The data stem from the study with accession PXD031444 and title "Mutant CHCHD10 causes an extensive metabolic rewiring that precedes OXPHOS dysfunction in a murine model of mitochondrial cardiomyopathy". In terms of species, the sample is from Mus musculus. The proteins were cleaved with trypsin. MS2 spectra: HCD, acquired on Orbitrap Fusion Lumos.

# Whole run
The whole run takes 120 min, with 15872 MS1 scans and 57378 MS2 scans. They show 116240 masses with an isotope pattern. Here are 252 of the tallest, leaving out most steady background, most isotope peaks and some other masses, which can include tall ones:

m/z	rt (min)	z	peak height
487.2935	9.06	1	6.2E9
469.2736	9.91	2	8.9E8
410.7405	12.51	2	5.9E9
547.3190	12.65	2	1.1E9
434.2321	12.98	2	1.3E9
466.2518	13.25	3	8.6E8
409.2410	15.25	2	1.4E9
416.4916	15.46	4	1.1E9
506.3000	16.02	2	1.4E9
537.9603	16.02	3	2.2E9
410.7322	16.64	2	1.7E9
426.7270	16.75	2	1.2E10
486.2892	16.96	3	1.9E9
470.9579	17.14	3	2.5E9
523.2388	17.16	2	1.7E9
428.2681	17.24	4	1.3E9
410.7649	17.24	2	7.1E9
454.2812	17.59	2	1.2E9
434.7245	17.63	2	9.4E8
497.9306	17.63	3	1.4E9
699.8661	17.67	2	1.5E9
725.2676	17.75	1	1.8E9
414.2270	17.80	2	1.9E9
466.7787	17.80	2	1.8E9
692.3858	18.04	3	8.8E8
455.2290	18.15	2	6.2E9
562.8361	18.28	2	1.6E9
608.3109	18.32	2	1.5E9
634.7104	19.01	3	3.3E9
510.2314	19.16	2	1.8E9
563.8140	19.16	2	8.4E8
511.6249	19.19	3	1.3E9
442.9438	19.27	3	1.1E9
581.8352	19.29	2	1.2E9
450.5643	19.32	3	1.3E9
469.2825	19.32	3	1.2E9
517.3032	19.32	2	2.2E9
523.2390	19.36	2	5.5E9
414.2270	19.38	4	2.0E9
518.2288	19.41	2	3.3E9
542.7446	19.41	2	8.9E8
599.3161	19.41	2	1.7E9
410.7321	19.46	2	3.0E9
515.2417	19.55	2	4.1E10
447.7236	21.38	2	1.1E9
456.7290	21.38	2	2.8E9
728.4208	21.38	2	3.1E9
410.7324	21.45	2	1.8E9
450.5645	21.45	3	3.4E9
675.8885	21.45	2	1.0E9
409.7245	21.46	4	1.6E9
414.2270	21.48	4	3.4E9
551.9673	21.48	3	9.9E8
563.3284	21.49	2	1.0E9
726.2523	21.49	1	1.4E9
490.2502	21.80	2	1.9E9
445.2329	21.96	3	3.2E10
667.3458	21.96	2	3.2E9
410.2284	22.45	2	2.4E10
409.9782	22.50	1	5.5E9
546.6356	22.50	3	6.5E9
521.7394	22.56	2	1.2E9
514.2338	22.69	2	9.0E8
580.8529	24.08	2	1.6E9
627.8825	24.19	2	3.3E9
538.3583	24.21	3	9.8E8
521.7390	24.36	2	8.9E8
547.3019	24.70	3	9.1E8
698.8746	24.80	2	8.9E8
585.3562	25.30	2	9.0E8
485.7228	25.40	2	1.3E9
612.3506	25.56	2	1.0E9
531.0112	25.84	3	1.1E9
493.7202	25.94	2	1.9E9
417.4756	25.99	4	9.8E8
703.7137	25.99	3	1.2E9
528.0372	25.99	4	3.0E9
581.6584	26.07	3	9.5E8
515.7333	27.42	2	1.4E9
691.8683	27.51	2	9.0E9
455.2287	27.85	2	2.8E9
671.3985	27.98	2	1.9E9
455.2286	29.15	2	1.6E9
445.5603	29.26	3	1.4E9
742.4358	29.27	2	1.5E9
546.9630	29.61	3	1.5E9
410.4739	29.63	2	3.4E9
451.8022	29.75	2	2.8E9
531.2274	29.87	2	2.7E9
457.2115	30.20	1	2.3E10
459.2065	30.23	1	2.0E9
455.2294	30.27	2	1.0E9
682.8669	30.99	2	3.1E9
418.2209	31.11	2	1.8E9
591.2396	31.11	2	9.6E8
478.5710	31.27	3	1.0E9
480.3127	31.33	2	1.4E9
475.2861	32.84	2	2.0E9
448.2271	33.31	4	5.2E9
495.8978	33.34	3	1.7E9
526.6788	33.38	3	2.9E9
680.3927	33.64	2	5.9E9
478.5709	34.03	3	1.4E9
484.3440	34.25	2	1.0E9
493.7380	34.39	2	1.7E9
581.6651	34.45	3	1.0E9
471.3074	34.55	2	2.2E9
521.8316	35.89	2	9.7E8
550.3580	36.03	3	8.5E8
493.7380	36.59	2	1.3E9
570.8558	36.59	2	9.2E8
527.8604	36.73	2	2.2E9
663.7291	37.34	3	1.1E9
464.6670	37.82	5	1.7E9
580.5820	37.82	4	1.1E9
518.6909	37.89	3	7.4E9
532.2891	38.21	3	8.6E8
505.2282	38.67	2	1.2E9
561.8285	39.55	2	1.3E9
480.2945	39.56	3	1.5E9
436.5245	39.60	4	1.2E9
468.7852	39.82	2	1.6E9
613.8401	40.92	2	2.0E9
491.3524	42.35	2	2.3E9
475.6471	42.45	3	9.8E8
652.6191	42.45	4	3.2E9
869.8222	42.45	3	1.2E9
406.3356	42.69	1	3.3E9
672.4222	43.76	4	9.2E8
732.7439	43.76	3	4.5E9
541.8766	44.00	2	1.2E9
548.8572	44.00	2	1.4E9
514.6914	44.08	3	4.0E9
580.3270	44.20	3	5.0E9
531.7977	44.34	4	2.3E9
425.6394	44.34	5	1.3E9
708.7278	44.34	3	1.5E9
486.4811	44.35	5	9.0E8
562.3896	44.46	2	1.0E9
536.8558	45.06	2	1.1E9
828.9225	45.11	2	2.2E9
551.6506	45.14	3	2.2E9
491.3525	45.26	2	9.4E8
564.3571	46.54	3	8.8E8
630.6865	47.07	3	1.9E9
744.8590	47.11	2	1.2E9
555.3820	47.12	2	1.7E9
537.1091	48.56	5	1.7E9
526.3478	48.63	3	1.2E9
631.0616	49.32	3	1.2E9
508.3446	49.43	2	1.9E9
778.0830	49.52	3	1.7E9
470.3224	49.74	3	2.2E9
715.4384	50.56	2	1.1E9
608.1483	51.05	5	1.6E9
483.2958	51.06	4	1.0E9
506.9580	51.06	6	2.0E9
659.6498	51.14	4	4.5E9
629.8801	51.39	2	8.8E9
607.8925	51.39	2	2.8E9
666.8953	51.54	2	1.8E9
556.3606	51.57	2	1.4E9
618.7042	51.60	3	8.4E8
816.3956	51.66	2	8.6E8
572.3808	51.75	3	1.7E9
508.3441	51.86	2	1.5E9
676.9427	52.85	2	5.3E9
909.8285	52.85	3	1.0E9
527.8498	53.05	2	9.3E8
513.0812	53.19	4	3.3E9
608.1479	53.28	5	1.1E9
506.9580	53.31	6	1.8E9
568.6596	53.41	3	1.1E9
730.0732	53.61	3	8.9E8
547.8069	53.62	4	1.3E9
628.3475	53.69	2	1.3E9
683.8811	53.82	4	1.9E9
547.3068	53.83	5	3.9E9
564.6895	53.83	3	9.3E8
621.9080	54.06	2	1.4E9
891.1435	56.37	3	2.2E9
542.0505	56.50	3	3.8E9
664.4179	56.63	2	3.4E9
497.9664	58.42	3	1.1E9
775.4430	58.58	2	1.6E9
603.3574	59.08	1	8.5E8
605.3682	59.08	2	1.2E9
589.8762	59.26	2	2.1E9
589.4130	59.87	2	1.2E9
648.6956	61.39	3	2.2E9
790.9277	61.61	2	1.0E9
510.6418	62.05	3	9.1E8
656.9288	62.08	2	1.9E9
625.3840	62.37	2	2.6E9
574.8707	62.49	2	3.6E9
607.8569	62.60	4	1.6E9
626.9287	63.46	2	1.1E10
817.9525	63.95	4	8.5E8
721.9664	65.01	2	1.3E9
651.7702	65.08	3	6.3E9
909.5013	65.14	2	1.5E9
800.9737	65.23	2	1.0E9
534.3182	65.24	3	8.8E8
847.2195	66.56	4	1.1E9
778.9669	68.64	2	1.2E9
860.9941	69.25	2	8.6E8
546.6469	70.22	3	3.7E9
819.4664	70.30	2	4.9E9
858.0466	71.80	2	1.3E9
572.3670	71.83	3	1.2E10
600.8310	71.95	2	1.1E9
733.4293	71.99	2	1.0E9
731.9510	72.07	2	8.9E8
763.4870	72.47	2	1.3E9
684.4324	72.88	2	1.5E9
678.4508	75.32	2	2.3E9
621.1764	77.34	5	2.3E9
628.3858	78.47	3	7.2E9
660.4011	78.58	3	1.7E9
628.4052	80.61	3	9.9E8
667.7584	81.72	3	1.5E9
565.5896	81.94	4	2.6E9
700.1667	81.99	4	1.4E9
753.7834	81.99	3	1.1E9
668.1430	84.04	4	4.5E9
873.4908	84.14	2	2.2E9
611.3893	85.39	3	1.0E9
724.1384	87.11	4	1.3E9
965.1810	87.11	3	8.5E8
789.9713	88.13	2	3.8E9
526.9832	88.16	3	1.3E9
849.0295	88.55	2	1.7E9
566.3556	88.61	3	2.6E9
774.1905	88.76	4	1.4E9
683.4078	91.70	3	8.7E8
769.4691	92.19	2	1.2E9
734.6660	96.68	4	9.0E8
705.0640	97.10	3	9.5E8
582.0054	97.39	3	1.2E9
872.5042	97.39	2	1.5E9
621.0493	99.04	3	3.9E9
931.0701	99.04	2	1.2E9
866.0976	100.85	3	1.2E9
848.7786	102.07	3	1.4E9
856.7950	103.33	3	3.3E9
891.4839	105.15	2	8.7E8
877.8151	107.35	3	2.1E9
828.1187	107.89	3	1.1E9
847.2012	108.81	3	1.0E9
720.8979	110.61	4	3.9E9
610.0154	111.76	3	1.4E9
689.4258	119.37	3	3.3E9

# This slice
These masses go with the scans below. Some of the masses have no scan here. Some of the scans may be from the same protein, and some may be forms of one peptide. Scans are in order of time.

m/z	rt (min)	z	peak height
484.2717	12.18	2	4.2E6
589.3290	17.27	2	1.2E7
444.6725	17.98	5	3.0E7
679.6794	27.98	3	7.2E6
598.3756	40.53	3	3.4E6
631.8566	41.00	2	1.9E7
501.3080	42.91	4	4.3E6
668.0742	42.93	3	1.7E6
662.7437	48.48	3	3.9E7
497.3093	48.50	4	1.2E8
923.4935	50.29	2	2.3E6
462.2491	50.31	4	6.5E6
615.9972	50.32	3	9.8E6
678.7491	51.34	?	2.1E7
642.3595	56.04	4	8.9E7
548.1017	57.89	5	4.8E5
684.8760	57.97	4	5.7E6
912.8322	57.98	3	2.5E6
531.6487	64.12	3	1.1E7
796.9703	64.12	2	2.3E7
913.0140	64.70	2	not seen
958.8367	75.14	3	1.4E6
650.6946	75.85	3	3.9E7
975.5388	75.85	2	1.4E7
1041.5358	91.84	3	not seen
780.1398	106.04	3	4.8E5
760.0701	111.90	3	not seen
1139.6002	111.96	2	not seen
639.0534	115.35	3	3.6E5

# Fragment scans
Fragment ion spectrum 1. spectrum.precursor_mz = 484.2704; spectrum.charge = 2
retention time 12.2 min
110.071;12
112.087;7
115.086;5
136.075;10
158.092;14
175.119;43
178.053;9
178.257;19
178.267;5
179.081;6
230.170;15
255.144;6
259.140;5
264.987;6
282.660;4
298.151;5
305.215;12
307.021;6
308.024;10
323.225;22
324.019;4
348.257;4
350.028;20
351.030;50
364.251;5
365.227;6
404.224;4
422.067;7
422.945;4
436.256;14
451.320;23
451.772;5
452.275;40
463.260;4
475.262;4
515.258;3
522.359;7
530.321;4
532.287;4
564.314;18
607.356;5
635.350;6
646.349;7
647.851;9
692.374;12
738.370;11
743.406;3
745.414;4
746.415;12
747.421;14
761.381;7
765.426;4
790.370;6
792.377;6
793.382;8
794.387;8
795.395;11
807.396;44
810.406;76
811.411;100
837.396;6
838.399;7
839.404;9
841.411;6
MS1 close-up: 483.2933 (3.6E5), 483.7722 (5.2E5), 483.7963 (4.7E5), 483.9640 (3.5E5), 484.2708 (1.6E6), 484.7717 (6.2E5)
Peak annotations:
175.119  y1 +R
404.224  y4 +AAS
475.262  y5 +A
532.287  y6 +G
436.256  b1 +[TMTpro]-M
564.314  b3 +GA
635.350  b4 +A
158.092  y1-NH3
515.258  y6-NH3
607.356  a4
112.087  imm. R-NH3
305.215  tag ion
Best candidate: [TMTpro]-MGAAASR
Chance of being right: 0.90
Not ruled out: none found

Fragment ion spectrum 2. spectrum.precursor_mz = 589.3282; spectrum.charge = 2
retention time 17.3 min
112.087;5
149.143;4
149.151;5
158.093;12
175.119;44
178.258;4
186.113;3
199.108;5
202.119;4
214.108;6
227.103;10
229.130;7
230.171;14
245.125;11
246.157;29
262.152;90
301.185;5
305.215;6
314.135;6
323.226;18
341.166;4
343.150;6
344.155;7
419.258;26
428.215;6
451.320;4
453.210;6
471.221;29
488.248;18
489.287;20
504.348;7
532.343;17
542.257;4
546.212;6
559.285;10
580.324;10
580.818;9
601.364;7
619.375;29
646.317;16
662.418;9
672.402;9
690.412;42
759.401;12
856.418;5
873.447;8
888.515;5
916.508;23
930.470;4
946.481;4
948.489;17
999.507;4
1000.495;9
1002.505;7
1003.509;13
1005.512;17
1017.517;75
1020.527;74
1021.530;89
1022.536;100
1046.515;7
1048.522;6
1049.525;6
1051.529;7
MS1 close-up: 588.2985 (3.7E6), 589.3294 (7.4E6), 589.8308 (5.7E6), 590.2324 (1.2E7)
Peak annotations:
175.119  y1 +R
262.152  y2 +S
488.248  y4 +PE
559.285  y5 +A
646.317  y6 +S
759.401  y7 +I
419.258  b1 +[TMTpro]-N
532.343  b2 +I
619.375  b3 +S
690.412  b4 +A
916.508  b6 +PE
158.093  y1-NH3
245.125  y2-NH3
471.221  y4-NH3
542.257  y5-NH3
601.364  b3-H2O
672.402  b4-H2O
504.348  a2
662.418  a4
888.515  a6
580.324  parent-H2O++
580.818  parent-NH3++
314.135  int PES
112.087  imm. R-NH3
305.215  tag ion
Best candidate: [TMTpro]-NISAPESR
Chance of being right: 0.99
Not ruled out: none found

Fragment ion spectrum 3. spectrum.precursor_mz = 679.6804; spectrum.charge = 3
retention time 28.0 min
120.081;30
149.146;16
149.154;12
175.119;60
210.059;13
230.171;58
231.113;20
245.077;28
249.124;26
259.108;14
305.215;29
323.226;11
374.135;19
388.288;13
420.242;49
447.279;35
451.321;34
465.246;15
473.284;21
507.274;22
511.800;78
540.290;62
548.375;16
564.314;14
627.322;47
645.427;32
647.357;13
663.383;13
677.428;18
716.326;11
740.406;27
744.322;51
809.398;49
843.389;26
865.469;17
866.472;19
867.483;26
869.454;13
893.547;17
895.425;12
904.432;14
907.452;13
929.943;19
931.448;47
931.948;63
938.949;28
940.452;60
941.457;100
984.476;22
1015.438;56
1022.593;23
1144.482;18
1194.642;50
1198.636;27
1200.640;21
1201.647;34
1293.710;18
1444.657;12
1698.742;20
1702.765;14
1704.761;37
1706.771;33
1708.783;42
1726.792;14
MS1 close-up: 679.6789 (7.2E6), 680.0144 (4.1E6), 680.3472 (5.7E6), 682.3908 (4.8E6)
Peak annotations:
175.119  y1 +R
893.547  y5
447.279  y5++
1022.593  y6 +E
511.800  y6++
1194.642  y8 +GD
1293.710  y9 +V
647.357  y9++
420.242  b1 +[TMTpro]-D
677.428  y3-NH3
305.215  tag ion
Best candidate: [TMTpro]-DC[Carbamidomethyl]YVGDEAQSK[TMTpro]R with an M+1 precursor
Chance of being right: 0.90
Not ruled out: none found

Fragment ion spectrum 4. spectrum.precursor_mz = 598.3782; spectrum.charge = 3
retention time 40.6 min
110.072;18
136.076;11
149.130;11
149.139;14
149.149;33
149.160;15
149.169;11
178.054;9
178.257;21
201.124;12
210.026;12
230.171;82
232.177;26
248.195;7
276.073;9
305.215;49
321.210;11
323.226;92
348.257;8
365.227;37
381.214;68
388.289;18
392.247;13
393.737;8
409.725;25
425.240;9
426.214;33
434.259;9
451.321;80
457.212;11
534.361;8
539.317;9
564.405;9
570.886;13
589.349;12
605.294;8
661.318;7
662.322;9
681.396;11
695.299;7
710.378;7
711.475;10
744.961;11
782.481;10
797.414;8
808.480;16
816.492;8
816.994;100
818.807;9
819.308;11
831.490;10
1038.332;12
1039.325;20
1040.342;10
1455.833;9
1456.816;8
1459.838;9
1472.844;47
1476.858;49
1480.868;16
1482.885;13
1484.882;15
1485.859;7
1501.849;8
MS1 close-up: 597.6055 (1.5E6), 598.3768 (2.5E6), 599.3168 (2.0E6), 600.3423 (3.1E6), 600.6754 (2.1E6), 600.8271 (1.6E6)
Peak annotations:
451.321  y1 +K[TMTpro]
570.886  y5++
392.247  b1 +[TMTpro]-S
539.317  b2 +F
710.378  b4 +NG
797.414  b5 +S
305.215  tag ion
Best candidate: [TMTpro]-SFNGSLK[TMTpro]K[TMTpro]
Chance of being right: 0.90
Not ruled out: none found

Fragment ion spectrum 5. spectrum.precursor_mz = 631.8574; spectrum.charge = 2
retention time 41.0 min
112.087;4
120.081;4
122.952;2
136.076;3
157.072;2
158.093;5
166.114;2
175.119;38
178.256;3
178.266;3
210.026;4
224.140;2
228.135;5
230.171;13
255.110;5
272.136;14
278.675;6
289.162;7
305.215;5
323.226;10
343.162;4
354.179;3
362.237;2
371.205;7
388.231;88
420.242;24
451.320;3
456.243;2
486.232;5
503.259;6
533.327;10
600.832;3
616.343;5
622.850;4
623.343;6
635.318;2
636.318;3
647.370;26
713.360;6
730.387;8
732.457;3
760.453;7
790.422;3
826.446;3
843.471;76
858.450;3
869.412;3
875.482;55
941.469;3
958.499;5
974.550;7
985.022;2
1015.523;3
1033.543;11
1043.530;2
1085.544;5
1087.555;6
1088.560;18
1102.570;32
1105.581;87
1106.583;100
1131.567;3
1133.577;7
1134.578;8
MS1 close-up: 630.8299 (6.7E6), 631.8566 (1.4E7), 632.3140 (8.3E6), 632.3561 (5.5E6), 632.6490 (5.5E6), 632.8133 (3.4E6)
Peak annotations:
175.119  y1 +R
289.162  y2 +N
388.231  y3 +V
503.259  y4 +D
616.343  y5 +L
730.387  y6 +N
843.471  y7 +I
420.242  b1 +[TMTpro]-D
533.327  b2 +I
647.370  b3 +N
760.453  b4 +L
875.482  b5 +D
974.550  b6 +V
158.093  y1-NH3
272.136  y2-NH3
371.205  y3-NH3
486.232  y4-NH3
713.360  y6-NH3
826.446  y7-NH3
858.450  b5-NH3
732.457  a4
622.850  parent-H2O++
623.343  parent-NH3++
228.135  int IN
343.162  int NLD
456.243  int INLD
112.087  imm. R-NH3
305.215  tag ion
Best candidate: [TMTpro]-DINLDVNR
Chance of being right: 0.99
Not ruled out: none found

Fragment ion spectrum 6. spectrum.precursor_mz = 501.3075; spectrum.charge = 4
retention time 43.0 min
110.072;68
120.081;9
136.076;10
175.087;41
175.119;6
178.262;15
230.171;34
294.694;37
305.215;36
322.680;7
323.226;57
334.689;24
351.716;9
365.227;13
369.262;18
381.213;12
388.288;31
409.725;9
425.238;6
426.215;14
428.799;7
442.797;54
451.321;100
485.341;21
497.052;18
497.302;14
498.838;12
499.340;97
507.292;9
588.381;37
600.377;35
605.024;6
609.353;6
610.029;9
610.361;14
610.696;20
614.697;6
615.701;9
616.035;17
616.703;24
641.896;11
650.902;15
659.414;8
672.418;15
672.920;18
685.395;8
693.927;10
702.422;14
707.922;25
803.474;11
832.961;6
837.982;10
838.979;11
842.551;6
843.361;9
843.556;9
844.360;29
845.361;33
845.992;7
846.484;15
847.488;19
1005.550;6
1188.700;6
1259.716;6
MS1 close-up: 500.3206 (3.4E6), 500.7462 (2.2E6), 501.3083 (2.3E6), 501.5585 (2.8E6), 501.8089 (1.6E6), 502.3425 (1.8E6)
Peak annotations:
451.321  y1 +K[TMTpro]
588.381  y2 +H
294.694  y2++
702.422  y3 +N
351.716  y3++
803.474  y4 +T
1005.550  y5 +W[Oxidation]
369.262  b1++ +[TMTpro]-K[TMTpro]
442.797  b2++ +F
499.340  b3++ +I
600.377  b4++ +W[Oxidation]
650.902  b5++ +T
707.922  b6++ +N
685.395  y3-NH3
641.896  b5-H2O++
497.052  parent-NH3++++
110.072  imm. H
120.081  imm. F
305.215  tag ion
497.302  parent-NH3++++ iso1
Best candidate: [TMTpro]-K[TMTpro]FIW[Oxidation]TNHK[TMTpro]
Chance of being right: 0.90
Not ruled out: none found

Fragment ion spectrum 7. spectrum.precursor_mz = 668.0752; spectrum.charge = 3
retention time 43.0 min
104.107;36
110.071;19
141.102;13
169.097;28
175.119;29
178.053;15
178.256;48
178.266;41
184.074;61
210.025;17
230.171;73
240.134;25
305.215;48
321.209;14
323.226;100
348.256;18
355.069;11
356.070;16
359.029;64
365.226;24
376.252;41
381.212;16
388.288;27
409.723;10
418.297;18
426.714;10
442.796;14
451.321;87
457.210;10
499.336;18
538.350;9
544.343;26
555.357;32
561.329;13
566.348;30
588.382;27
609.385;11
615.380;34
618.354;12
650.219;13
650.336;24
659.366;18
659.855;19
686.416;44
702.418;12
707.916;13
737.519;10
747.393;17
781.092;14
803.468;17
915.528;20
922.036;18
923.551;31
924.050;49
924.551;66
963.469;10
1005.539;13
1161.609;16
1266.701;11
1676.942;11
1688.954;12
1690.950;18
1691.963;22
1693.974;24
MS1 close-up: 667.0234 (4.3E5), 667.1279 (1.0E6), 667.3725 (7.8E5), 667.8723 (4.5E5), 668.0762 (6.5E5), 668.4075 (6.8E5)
Peak annotations:
451.321  y1 +K[TMTpro]
588.382  y2 +H
702.418  y3 +N
803.468  y4 +T
1005.539  y5 +W[Oxidation]
737.519  b1 +[TMTpro]-K[TMTpro]
442.796  b2++ +F
499.336  b3++ +I
707.916  b6++ +W[Oxidation]TN
110.071  imm. H
305.215  tag ion
Best candidate: [TMTpro]-K[TMTpro]FIW[Oxidation]TNHK[TMTpro]
Chance of being right: 0.40
Not ruled out: none found

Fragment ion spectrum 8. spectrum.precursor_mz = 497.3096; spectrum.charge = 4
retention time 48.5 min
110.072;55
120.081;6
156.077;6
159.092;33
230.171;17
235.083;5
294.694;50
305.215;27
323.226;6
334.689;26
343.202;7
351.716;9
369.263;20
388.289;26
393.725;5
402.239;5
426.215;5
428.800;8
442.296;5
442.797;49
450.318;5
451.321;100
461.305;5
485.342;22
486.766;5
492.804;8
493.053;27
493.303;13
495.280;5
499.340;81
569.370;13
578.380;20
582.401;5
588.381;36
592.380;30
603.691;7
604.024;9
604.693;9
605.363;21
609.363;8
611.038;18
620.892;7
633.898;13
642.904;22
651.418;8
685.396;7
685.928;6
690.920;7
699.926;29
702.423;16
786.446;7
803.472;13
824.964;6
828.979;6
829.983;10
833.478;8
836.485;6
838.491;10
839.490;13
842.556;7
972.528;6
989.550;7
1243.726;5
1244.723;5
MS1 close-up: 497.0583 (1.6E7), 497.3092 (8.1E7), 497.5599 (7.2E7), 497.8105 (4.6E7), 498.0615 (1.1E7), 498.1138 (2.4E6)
Relative to scan 6, the neutral mass is about 15.99 Da lighter. Shared peaks include that scan's b2++, b3++, y1, y2, y2++, y3, y3++ and y4. Moved by the same mass, divided by the ion's charge: that scan's b4++ to 592.380, b5++ to 642.904, b6++ to 699.926, y5 to 989.550.
Peak annotations:
451.321  y1 +K[TMTpro]
588.381  y2 +H
294.694  y2++
702.423  y3 +N
351.716  y3++
803.472  y4 +T
402.239  y4++
989.550  y5 +W
495.280  y5++
369.263  b1++ +[TMTpro]-K[TMTpro]
442.797  b2++ +F
499.340  b3++ +I
592.380  b4++ +W
642.904  b5++ +T
699.926  b6++ +N
685.396  y3-NH3
343.202  y3-NH3++
786.446  y4-NH3
393.725  y4-NH3++
972.528  y5-NH3
486.766  y5-NH3++
633.898  b5-H2O++
690.920  b6-H2O++
492.804  parent-H2O++++
493.053  parent-NH3++++
110.072  imm. H
120.081  imm. F
159.092  imm. W
305.215  tag ion
493.303  parent-NH3++++ iso1
Best candidate: [TMTpro]-K[TMTpro]FIWTNHK[TMTpro]
Chance of being right: 0.99
Not ruled out: none found

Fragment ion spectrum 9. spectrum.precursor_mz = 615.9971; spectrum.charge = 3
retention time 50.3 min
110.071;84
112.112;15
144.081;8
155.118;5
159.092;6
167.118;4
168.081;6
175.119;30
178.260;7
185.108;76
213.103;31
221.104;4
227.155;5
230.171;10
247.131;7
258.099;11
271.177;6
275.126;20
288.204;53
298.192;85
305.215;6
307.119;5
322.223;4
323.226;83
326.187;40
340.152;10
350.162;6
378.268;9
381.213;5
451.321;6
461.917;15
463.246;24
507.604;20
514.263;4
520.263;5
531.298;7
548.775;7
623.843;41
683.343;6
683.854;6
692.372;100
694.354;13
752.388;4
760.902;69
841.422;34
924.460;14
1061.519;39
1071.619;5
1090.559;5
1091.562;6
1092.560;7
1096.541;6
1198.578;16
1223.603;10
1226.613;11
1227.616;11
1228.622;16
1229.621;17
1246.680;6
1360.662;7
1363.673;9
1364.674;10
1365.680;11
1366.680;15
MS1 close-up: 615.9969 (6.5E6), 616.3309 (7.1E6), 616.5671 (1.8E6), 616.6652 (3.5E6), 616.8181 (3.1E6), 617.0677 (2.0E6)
Peak annotations:
175.119  y1 +R
288.204  y2 +L
694.354  y5 +YNE
841.422  y6 +F
271.177  y2-NH3
514.263  y4-NH3
924.460  y7-H2O
1061.519  y8-H2O
110.071  imm. H
159.092  imm. W
305.215  tag ion
Best candidate: [TMTpro]-IWYHTFYNELR
Chance of being right: 0.90
Not ruled out: none found

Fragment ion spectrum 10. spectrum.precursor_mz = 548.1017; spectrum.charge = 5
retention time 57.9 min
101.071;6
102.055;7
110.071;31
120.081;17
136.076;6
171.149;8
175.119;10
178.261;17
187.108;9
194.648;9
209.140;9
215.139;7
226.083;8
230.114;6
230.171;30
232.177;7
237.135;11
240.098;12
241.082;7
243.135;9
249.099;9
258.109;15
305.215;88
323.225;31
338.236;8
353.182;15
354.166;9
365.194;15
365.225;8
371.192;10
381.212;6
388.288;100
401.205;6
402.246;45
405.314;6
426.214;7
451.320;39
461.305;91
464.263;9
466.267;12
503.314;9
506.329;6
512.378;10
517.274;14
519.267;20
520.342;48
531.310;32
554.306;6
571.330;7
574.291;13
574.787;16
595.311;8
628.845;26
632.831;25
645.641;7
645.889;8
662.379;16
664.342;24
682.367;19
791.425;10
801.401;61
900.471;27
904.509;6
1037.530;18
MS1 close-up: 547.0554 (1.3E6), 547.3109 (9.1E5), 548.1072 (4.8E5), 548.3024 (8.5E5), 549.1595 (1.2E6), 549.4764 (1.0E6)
Peak annotations:
175.119  y1 +R
402.246  y4 +GLG
517.274  y5 +D
664.342  y6 +F
801.401  y7 +H
401.205  y7++
900.471  y8 +V
1037.530  y9 +H
519.267  y9++
632.831  y11++ +VQ
682.367  y12++ +V
258.109  b2 +QE
371.192  b3 +I
574.291  y10-H2O++
574.787  y10-NH3++
240.098  b2-H2O
241.082  b2-NH3
353.182  b3-H2O
354.166  b3-NH3
466.267  b4-H2O
595.311  b5-H2O
571.330  b7-H2O++
628.845  b8-H2O++
101.071  a1
230.114  a2
209.140  int HV-CO
215.139  int EI-CO
237.135  int HV
243.135  int EI
365.194  int VQH
464.263  int VVQH
662.379  int NK[TMTpro]D
791.425  int ENK[TMTpro]D
102.055  imm. E
110.071  imm. H
120.081  imm. F
305.215  tag ion
Best candidate: QEILENK[TMTpro]DVVVQHVHFDGLGR
Chance of being right: 0.99
Not ruled out: none found

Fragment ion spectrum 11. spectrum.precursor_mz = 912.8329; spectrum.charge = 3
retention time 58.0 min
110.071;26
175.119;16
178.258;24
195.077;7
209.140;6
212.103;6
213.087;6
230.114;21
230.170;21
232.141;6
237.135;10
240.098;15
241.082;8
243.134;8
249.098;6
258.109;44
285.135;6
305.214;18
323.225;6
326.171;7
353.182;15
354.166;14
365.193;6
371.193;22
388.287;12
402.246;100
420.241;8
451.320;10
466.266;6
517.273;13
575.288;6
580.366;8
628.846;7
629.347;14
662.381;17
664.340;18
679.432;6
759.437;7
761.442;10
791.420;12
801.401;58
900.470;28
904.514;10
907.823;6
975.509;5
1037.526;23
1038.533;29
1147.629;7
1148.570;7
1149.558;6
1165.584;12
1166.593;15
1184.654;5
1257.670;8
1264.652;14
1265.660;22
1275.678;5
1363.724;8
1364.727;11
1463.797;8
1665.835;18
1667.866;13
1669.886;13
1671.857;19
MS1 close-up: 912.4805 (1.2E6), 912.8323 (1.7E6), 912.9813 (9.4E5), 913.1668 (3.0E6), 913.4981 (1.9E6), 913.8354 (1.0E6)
The same neutral mass as scan 10, in a different charge state and at about the same time. Shared peaks include scan 10's b3, y1, y4, y5, y6, y7, y8 and y9.
Peak annotations:
175.119  y1 +R
232.141  y2 +G
402.246  y4 +GL
517.273  y5 +D
664.340  y6 +F
801.401  y7 +H
900.470  y8 +V
1037.526  y9 +H
1165.584  y10 +Q
1264.652  y11 +V
1363.724  y12 +V
258.109  b2 +QE
371.193  b3 +I
1148.570  y10-NH3
240.098  b2-H2O
241.082  b2-NH3
353.182  b3-H2O
354.166  b3-NH3
466.266  b4-H2O
1257.670  b8-NH3
628.846  b8-H2O++
230.114  a2
209.140  int HV-CO
237.135  int HV
243.134  int EI
285.135  int HF
365.193  int VQH
662.381  int NK[TMTpro]D
791.420  int ENK[TMTpro]D
110.071  imm. H
305.214  tag ion
1038.533  y9 iso1
1166.593  y10 iso1
1364.727  y12 iso1
Best candidate: QEILENK[TMTpro]DVVVQHVHFDGLGR
Chance of being right: 0.99
Not ruled out: none found

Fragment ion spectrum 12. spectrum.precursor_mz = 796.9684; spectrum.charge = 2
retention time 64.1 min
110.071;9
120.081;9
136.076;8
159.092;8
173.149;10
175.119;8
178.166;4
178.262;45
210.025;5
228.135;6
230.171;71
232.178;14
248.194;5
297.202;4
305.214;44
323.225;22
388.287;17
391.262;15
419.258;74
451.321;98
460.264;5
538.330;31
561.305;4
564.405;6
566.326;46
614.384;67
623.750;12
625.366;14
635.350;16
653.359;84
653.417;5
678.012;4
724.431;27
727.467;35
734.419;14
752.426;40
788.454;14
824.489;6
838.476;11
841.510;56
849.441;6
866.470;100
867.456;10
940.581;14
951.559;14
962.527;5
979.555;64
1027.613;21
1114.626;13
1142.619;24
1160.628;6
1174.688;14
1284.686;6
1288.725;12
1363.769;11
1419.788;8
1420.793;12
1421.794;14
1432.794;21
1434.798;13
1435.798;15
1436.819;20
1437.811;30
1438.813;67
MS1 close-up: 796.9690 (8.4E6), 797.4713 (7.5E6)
Peak annotations:
451.321  y1 +K[TMTpro]
614.384  y2 +Y
727.467  y3 +L
841.510  y4 +N
940.581  y5 +V
1027.613  y6 +S
1174.688  y7 +F
419.258  b1 +[TMTpro]-N
566.326  b2 +F
653.359  b3 +S
752.426  b4 +V
866.470  b5 +N
979.555  b6 +L
1142.619  b7 +Y
824.489  y4-NH3
635.350  b3-H2O
734.419  b4-H2O
849.441  b5-NH3
962.527  b6-NH3
391.262  a1
538.330  a2
625.366  a3
724.431  a4
838.476  a5
951.559  a6
1114.626  a7
788.454  parent-NH3++
228.135  int NL
120.081  imm. F
136.076  imm. Y
305.214  tag ion
Best candidate: [TMTpro]-NFSVNLYK[TMTpro]
Chance of being right: 0.99
Not ruled out: none found

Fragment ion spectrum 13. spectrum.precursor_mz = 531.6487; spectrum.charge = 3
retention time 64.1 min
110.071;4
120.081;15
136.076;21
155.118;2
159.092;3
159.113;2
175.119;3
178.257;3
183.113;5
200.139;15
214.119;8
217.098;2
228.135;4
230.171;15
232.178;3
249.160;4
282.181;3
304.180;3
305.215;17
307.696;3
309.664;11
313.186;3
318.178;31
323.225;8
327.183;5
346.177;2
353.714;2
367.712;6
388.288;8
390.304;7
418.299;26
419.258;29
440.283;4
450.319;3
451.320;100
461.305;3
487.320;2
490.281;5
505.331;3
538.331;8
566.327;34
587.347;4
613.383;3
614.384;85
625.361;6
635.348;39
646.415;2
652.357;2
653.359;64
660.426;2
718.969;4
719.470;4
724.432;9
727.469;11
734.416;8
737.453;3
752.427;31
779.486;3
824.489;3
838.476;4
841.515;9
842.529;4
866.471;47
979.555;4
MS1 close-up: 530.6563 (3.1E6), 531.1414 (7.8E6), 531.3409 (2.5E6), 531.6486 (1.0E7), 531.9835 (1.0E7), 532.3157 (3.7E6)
The same neutral mass as scan 12, in a different charge state and at about the same time. The peaks in common include that scan's b3, b4, b5, b6, y1, y2, y3 and y4.
Peak annotations:
451.320  y1 +K[TMTpro]
614.384  y2 +Y
307.696  y2++
727.469  y3 +L
841.515  y4 +N
419.258  b1 +[TMTpro]-N
566.327  b2 +F
653.359  b3 +S
752.427  b4 +V
866.471  b5 +N
979.555  b6 +L
824.489  y4-NH3
635.348  b3-H2O
734.416  b4-H2O
538.331  a2
625.361  a3
724.432  a4
838.476  a5
200.139  int NL-CO
214.119  int VN
228.135  int NL
120.081  imm. F
136.076  imm. Y
305.215  tag ion
Best candidate: [TMTpro]-NFSVNLYK[TMTpro]
Chance of being right: 0.99
Not ruled out: none found

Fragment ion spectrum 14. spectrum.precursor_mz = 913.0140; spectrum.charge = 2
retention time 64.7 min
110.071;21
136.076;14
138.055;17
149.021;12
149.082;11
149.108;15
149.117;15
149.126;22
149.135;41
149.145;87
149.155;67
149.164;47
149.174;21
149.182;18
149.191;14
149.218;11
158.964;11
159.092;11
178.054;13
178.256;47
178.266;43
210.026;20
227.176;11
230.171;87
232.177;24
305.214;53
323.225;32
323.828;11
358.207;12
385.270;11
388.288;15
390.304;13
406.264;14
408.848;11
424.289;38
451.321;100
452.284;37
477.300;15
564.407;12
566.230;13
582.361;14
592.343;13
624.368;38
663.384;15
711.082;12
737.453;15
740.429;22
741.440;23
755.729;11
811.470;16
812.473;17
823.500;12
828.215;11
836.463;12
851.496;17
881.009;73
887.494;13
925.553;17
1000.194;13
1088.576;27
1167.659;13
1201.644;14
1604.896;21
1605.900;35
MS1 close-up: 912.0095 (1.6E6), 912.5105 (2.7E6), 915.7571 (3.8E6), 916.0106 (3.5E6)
Peak annotations:
451.321  y1 +K[TMTpro]
564.407  y2 +I
887.494  y4 +C[Carbamidomethyl]Y
1088.576  y6 +NS
406.264  b1 +[TMTpro]-T
477.300  b2 +A
624.368  b3 +F
737.453  b4 +I
851.496  b5 +N
823.500  a5
136.076  imm. Y
305.214  tag ion
Best candidate: [TMTpro]-TAFINSC[Carbamidomethyl]YIK[TMTpro]
Chance of being right: 0.99
Not ruled out: none found

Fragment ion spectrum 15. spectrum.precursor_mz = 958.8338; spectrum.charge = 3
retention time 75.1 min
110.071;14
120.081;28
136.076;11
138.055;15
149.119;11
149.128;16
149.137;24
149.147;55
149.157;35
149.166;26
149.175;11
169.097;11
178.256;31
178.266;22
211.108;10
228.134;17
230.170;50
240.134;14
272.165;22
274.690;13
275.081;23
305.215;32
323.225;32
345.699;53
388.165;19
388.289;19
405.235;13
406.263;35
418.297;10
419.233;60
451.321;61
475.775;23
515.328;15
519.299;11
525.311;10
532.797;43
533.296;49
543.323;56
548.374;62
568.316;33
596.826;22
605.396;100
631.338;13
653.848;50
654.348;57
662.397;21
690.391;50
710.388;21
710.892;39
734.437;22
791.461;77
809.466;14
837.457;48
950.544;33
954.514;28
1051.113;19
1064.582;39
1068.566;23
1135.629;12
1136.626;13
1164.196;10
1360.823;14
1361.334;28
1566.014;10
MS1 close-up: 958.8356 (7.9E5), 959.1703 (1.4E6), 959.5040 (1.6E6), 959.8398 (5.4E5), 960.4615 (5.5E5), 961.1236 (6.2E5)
Peak annotations:
451.321  y1 +K[TMTpro]
548.374  y2 +P
274.690  y2++
605.396  y3 +G
734.437  y4 +E
791.461  y5 +G
954.514  y6 +Y
1068.566  y7 +N
406.263  b1 +[TMTpro]-T
543.323  b2 +H
272.165  b2++
690.391  b3 +F
345.699  b3++
837.457  b4 +F
419.233  b4++
950.544  b5 +L
475.775  b5++
1064.582  b6 +N
532.797  b6++
1135.629  b7 +A
568.316  b7++
596.826  b8++ +G
653.848  b9++ +N
710.388  b10++ +L
525.311  b2-H2O
515.328  a2
662.397  a3
809.466  a4
228.134  int LN
275.081  int C[Carbamidomethyl]N
388.165  int NLC[Carbamidomethyl]
110.071  imm. H
120.081  imm. F
136.076  imm. Y
305.215  tag ion
533.296  b6++ iso1
654.348  b9++ iso1
1136.626  b7 iso1
Best candidate: [TMTpro]-THFFLNAGNLC[Carbamidomethyl]NLNYGEGPK[TMTpro]
Chance of being right: 0.99
Not ruled out: none found

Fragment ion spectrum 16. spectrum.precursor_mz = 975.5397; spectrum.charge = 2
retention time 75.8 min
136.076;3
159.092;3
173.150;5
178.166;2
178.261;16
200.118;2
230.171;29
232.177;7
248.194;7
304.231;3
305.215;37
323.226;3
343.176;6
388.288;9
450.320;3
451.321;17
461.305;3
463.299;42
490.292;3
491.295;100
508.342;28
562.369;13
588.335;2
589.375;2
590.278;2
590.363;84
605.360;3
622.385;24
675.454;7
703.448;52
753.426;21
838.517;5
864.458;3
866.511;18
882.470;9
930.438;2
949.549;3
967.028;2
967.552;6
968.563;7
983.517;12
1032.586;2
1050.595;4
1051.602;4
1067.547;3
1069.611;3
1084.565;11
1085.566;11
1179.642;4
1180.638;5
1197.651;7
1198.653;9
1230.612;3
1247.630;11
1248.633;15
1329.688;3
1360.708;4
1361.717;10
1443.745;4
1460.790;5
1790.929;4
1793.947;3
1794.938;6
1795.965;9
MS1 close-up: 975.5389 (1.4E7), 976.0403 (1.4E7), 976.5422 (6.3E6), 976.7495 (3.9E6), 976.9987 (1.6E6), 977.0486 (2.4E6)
Peak annotations:
451.321  y1 +K[TMTpro]
508.342  y2 +G
622.385  y3 +N
753.426  y4 +M
882.470  y5 +E
983.517  y6 +T
1084.565  y7 +T
1247.630  y8 +Y
1360.708  y9 +I
491.295  b1 +[TMTpro]-W
590.363  b2 +V
703.448  b3 +I
866.511  b4 +Y
967.552  b5 +T
1197.651  b7 +TE
605.360  y3-NH3
864.458  y5-H2O
1067.547  y7-NH3
1230.612  y8-NH3
949.549  b5-H2O
1050.595  b6-H2O
1179.642  b7-H2O
463.299  a1
562.369  a2
675.454  a3
838.517  a4
967.028  parent-NH3++
136.076  imm. Y
159.092  imm. W
305.215  tag ion
968.563  b5 iso1
1051.602  b6-H2O iso1
1085.566  y7 iso1
1180.638  b7-H2O iso1
1198.653  b7 iso1
1248.633  y8 iso1
Best candidate: [TMTpro]-WVIYTTEMNGK[TMTpro]
Chance of being right: 0.99
Not ruled out: none found

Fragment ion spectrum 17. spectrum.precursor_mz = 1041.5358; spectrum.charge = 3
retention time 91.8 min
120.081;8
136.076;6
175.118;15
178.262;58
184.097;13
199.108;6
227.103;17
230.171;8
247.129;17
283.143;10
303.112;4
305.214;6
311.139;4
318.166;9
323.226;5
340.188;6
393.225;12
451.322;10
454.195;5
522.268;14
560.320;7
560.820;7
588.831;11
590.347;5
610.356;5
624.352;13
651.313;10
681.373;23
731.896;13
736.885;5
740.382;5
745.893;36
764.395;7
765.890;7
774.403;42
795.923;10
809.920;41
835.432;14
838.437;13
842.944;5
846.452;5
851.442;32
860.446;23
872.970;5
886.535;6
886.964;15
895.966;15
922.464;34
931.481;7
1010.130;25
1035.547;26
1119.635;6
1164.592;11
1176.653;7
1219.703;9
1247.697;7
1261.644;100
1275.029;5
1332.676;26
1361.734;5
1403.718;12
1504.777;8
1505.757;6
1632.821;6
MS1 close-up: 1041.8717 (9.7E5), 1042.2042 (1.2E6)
Peak annotations:
175.118  y1 +R
393.225  y3 +AF
522.268  y4 +E
651.313  y5 +E
764.395  y6 +L
835.432  y7 +A
922.464  y8 +S
1035.547  y9 +L
1164.592  y10 +E
1261.644  y11 +P
1332.676  y12 +A
1403.718  y13 +A
1504.777  y14 +T
1632.821  y16 +GA
1119.635  b7
560.320  b7++
1176.653  b8 +G
588.831  b8++
1247.697  b9 +A
624.352  b9++
1361.734  b10 +N
681.373  b10++
745.893  b11++ +E
774.403  b12++ +G
809.920  b13++ +A
860.446  b14++ +T
895.966  b15++ +A
931.481  b16++ +A
886.535  b5-NH3
736.885  b11-H2O++
765.890  b12-NH3++
851.442  b14-H2O++
886.964  b15-H2O++
1219.703  a9
199.108  int PE-CO
227.103  int PE
340.188  int PEL
120.081  imm. F
305.214  tag ion
560.820  b7++ iso1
Best candidate: [TMTpro]-RLSLESEGANEGATAAPELSALEEAFR
Chance of being right: 0.99
Not ruled out: none found

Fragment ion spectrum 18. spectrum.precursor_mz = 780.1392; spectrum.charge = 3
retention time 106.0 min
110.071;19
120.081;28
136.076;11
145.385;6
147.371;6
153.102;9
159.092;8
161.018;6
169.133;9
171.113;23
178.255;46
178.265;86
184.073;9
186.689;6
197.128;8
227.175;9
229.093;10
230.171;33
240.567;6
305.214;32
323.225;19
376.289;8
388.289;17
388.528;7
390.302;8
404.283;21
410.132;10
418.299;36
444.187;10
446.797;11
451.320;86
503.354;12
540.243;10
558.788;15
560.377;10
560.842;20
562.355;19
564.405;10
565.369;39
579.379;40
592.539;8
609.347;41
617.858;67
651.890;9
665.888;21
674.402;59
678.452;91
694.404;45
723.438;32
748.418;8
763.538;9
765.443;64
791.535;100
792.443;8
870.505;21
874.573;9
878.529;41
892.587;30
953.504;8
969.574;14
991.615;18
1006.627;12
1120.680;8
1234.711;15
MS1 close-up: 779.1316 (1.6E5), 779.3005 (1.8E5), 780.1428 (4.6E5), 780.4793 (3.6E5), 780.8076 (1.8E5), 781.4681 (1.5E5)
Peak annotations:
451.320  y1 +K[TMTpro]
579.379  y2 +Q
694.404  y3 +D
765.443  y4 +A
878.529  y5 +L
991.615  y6 +L
418.299  b1 +[TMTpro]-I
565.369  b2 +F
678.452  b3 +L
791.535  b4 +L
892.587  b5 +T
1006.627  b6 +N
1120.680  b7 +N
1234.711  b8 +N
562.355  y2-NH3
748.418  y4-NH3
874.573  b5-H2O
390.302  a1
763.538  a4
227.175  int LL
229.093  int NN
444.187  int TNNN
120.081  imm. F
305.214  tag ion
Best candidate: [TMTpro]-IFLLTNNNLLLADQK[TMTpro]
Chance of being right: 0.99
Not ruled out: none found

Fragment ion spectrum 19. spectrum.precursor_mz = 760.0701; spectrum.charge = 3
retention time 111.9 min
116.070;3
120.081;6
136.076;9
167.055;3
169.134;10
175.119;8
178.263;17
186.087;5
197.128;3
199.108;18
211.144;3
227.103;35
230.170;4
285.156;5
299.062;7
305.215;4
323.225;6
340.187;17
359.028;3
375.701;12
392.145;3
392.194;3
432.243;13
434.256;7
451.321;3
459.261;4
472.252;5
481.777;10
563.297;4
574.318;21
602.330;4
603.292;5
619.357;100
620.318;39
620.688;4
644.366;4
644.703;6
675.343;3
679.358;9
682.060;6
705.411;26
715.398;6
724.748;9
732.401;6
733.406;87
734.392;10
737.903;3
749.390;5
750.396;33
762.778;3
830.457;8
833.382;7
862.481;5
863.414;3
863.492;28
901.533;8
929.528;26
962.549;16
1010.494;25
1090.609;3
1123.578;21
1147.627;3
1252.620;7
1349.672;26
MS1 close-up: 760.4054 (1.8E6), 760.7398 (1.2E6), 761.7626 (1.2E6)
Peak annotations:
175.119  y1 +R
619.357  y5
1010.494  y8 +FED
1123.578  y9 +L
1252.620  y10 +E
1349.672  y11 +P
675.343  y11++
434.256  b1 +[TMTpro]-E
563.297  b2 +E
620.318  b3 +G
733.406  b4 +L
830.457  b5 +P
929.528  b6 +V
392.194  y3-NH3
602.330  y5-NH3
715.398  b4-H2O
705.411  a4
901.533  a6
169.134  int PV-CO
197.128  int PV
199.108  int PE-CO
211.144  int LP
227.103  int PE
340.187  int PEL
392.145  int FED
120.081  imm. F
305.215  tag ion
Best candidate: [TMTpro]-EEGLPVPELFEDPLFSR
Chance of being right: 0.99
Not ruled out: none found

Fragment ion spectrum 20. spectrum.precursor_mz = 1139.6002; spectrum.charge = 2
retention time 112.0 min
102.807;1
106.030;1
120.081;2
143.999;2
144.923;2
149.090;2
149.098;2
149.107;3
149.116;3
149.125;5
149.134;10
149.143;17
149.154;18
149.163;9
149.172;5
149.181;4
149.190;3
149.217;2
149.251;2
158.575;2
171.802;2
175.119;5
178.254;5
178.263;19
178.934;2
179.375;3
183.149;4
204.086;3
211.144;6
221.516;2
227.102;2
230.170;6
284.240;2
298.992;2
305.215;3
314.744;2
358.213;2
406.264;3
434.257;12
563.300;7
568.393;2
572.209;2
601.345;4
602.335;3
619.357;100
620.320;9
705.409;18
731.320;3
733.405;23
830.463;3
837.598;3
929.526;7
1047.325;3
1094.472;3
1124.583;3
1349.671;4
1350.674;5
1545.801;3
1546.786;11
Same neutral mass as scan 19, at another charge and at about the same time. Shared peaks include that scan's b2, b3, b4, b5, b6, y1, y5 and y11.
Peak annotations:
175.119  y1 +R
619.357  y5
1349.671  y11
1545.801  y13 +PV
434.257  b1 +[TMTpro]-E
563.300  b2 +E
620.320  b3 +G
733.405  b4 +L
830.463  b5 +P
929.526  b6 +V
601.345  y5-H2O
602.335  y5-NH3
406.264  a1
705.409  a4
183.149  int LP-CO
211.144  int LP
227.102  int PE
358.213  int PLF
731.320  int PELFED
120.081  imm. F
305.215  tag ion
1350.674  y11 iso1
Best candidate: [TMTpro]-EEGLPVPELFEDPLFSR
Chance of being right: 0.99
Not ruled out: none found

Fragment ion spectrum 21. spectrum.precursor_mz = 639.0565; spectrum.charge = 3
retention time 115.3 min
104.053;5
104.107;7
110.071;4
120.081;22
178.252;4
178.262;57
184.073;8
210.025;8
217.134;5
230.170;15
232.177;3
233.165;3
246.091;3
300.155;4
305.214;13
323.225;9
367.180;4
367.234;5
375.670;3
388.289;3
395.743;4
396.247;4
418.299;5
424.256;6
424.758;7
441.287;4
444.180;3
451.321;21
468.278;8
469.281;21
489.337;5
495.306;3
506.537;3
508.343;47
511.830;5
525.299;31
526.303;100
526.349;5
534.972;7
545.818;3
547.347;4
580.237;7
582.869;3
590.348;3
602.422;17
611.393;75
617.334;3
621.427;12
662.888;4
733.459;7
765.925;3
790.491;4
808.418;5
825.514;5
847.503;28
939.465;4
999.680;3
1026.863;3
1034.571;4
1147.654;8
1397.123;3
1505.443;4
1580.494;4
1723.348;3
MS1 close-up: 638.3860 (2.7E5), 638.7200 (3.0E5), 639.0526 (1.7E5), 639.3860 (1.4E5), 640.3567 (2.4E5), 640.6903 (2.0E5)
Peak annotations:
451.321  y1 +K[TMTpro]
508.343  y2 +G
621.427  y3 +L
825.514  y5 +GF
418.299  b1 +[TMTpro]-L
489.337  b2 +A
602.422  b3 +L
733.459  b4 +M
790.491  b5 +G
847.503  b6 +G
246.091  int MGG
300.155  int GLE
104.053  imm. M
120.081  imm. F
305.214  tag ion
Best candidate: [TMTpro]-LALMGGLEGFLGK[TMTpro] with an M+1 precursor
Chance of being right: 0.99
Not ruled out: none found

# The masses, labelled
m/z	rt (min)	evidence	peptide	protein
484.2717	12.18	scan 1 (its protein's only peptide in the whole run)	[TMTpro]-MGAAASR	Nsmf (rests on one peptide)
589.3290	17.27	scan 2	[TMTpro]-NISAPESR	Mrpl44
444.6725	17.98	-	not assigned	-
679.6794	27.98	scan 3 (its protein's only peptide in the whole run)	[TMTpro]-DC[Carbamidomethyl]YVGDEAQSK[TMTpro]R with an M+1 precursor	Actbl2 (rests on one peptide)
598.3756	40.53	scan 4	[TMTpro]-SFNGSLK[TMTpro]K[TMTpro]	Nqo2
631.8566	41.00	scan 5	[TMTpro]-DINLDVNR	Vars1
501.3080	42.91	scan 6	[TMTpro]-K[TMTpro]FIW[Oxidation]TNHK[TMTpro]	Ndufa12
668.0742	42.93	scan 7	[TMTpro]-K[TMTpro]FIW[Oxidation]TNHK[TMTpro] (only a guess)	Ndufa12, if the peptide is right
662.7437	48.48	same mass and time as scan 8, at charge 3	[TMTpro]-K[TMTpro]FIWTNHK[TMTpro]	Ndufa12
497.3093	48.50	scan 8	[TMTpro]-K[TMTpro]FIWTNHK[TMTpro]	Ndufa12
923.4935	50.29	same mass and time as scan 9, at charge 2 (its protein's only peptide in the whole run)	[TMTpro]-IWYHTFYNELR	Actbl2 (rests on one peptide)
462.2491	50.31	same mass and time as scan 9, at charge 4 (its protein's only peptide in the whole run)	[TMTpro]-IWYHTFYNELR	Actbl2 (rests on one peptide)
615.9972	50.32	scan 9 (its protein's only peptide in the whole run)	[TMTpro]-IWYHTFYNELR	Actbl2 (rests on one peptide)
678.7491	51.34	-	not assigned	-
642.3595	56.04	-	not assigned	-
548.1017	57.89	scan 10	QEILENK[TMTpro]DVVVQHVHFDGLGR	Samm50
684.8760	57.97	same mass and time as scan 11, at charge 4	QEILENK[TMTpro]DVVVQHVHFDGLGR	Samm50
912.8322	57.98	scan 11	QEILENK[TMTpro]DVVVQHVHFDGLGR	Samm50
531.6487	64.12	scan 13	[TMTpro]-NFSVNLYK[TMTpro]	Samm50
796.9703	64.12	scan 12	[TMTpro]-NFSVNLYK[TMTpro]	Samm50
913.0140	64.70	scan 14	[TMTpro]-TAFINSC[Carbamidomethyl]YIK[TMTpro]	Mrpl44
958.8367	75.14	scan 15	[TMTpro]-THFFLNAGNLC[Carbamidomethyl]NLNYGEGPK[TMTpro]	Samm50
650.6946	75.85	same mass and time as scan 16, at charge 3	[TMTpro]-WVIYTTEMNGK[TMTpro]	Ndufa12
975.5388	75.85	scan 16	[TMTpro]-WVIYTTEMNGK[TMTpro]	Ndufa12
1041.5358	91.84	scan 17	[TMTpro]-RLSLESEGANEGATAAPELSALEEAFR	Tppp
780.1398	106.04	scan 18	[TMTpro]-IFLLTNNNLLLADQK[TMTpro]	Myo1b
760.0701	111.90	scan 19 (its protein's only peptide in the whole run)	[TMTpro]-EEGLPVPELFEDPLFSR	Crot (rests on one peptide)
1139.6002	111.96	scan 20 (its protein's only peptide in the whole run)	[TMTpro]-EEGLPVPELFEDPLFSR	Crot (rests on one peptide)
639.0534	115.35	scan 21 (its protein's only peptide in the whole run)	[TMTpro]-LALMGGLEGFLGK[TMTpro] with an M+1 precursor	Ptcd1 (rests on one peptide)

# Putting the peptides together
- Scans 2 and 14: 2 peptides of Large ribosomal subunit protein mL44 (Mrpl44, Q9CY73). These scans cover residues 90-99 and 249-256 of its 333 residues.
- Scans 3 and 9: 2 peptides of Beta-actin-like protein 2 (Actbl2, Q8BFZ3). These scans cover residues 52-63 and 86-96 of its 376 residues.
- Scans 6, 8 and 16: 2 peptides of NADH dehydrogenase [ubiquinone] 1 alpha subcomplex subunit 12 (Ndufa12, Q7TMF3). These scans cover residues 61-71 and 107-114 of its 145 residues. Scan 7 may belong here too.
- Scans 10, 11, 12, 13 and 15: 3 peptides of Sorting and assembly machinery component 50 homolog (Samm50, Q8BGH2). These scans cover residues 37-57, 187-194 and 393-412 of its 469 residues.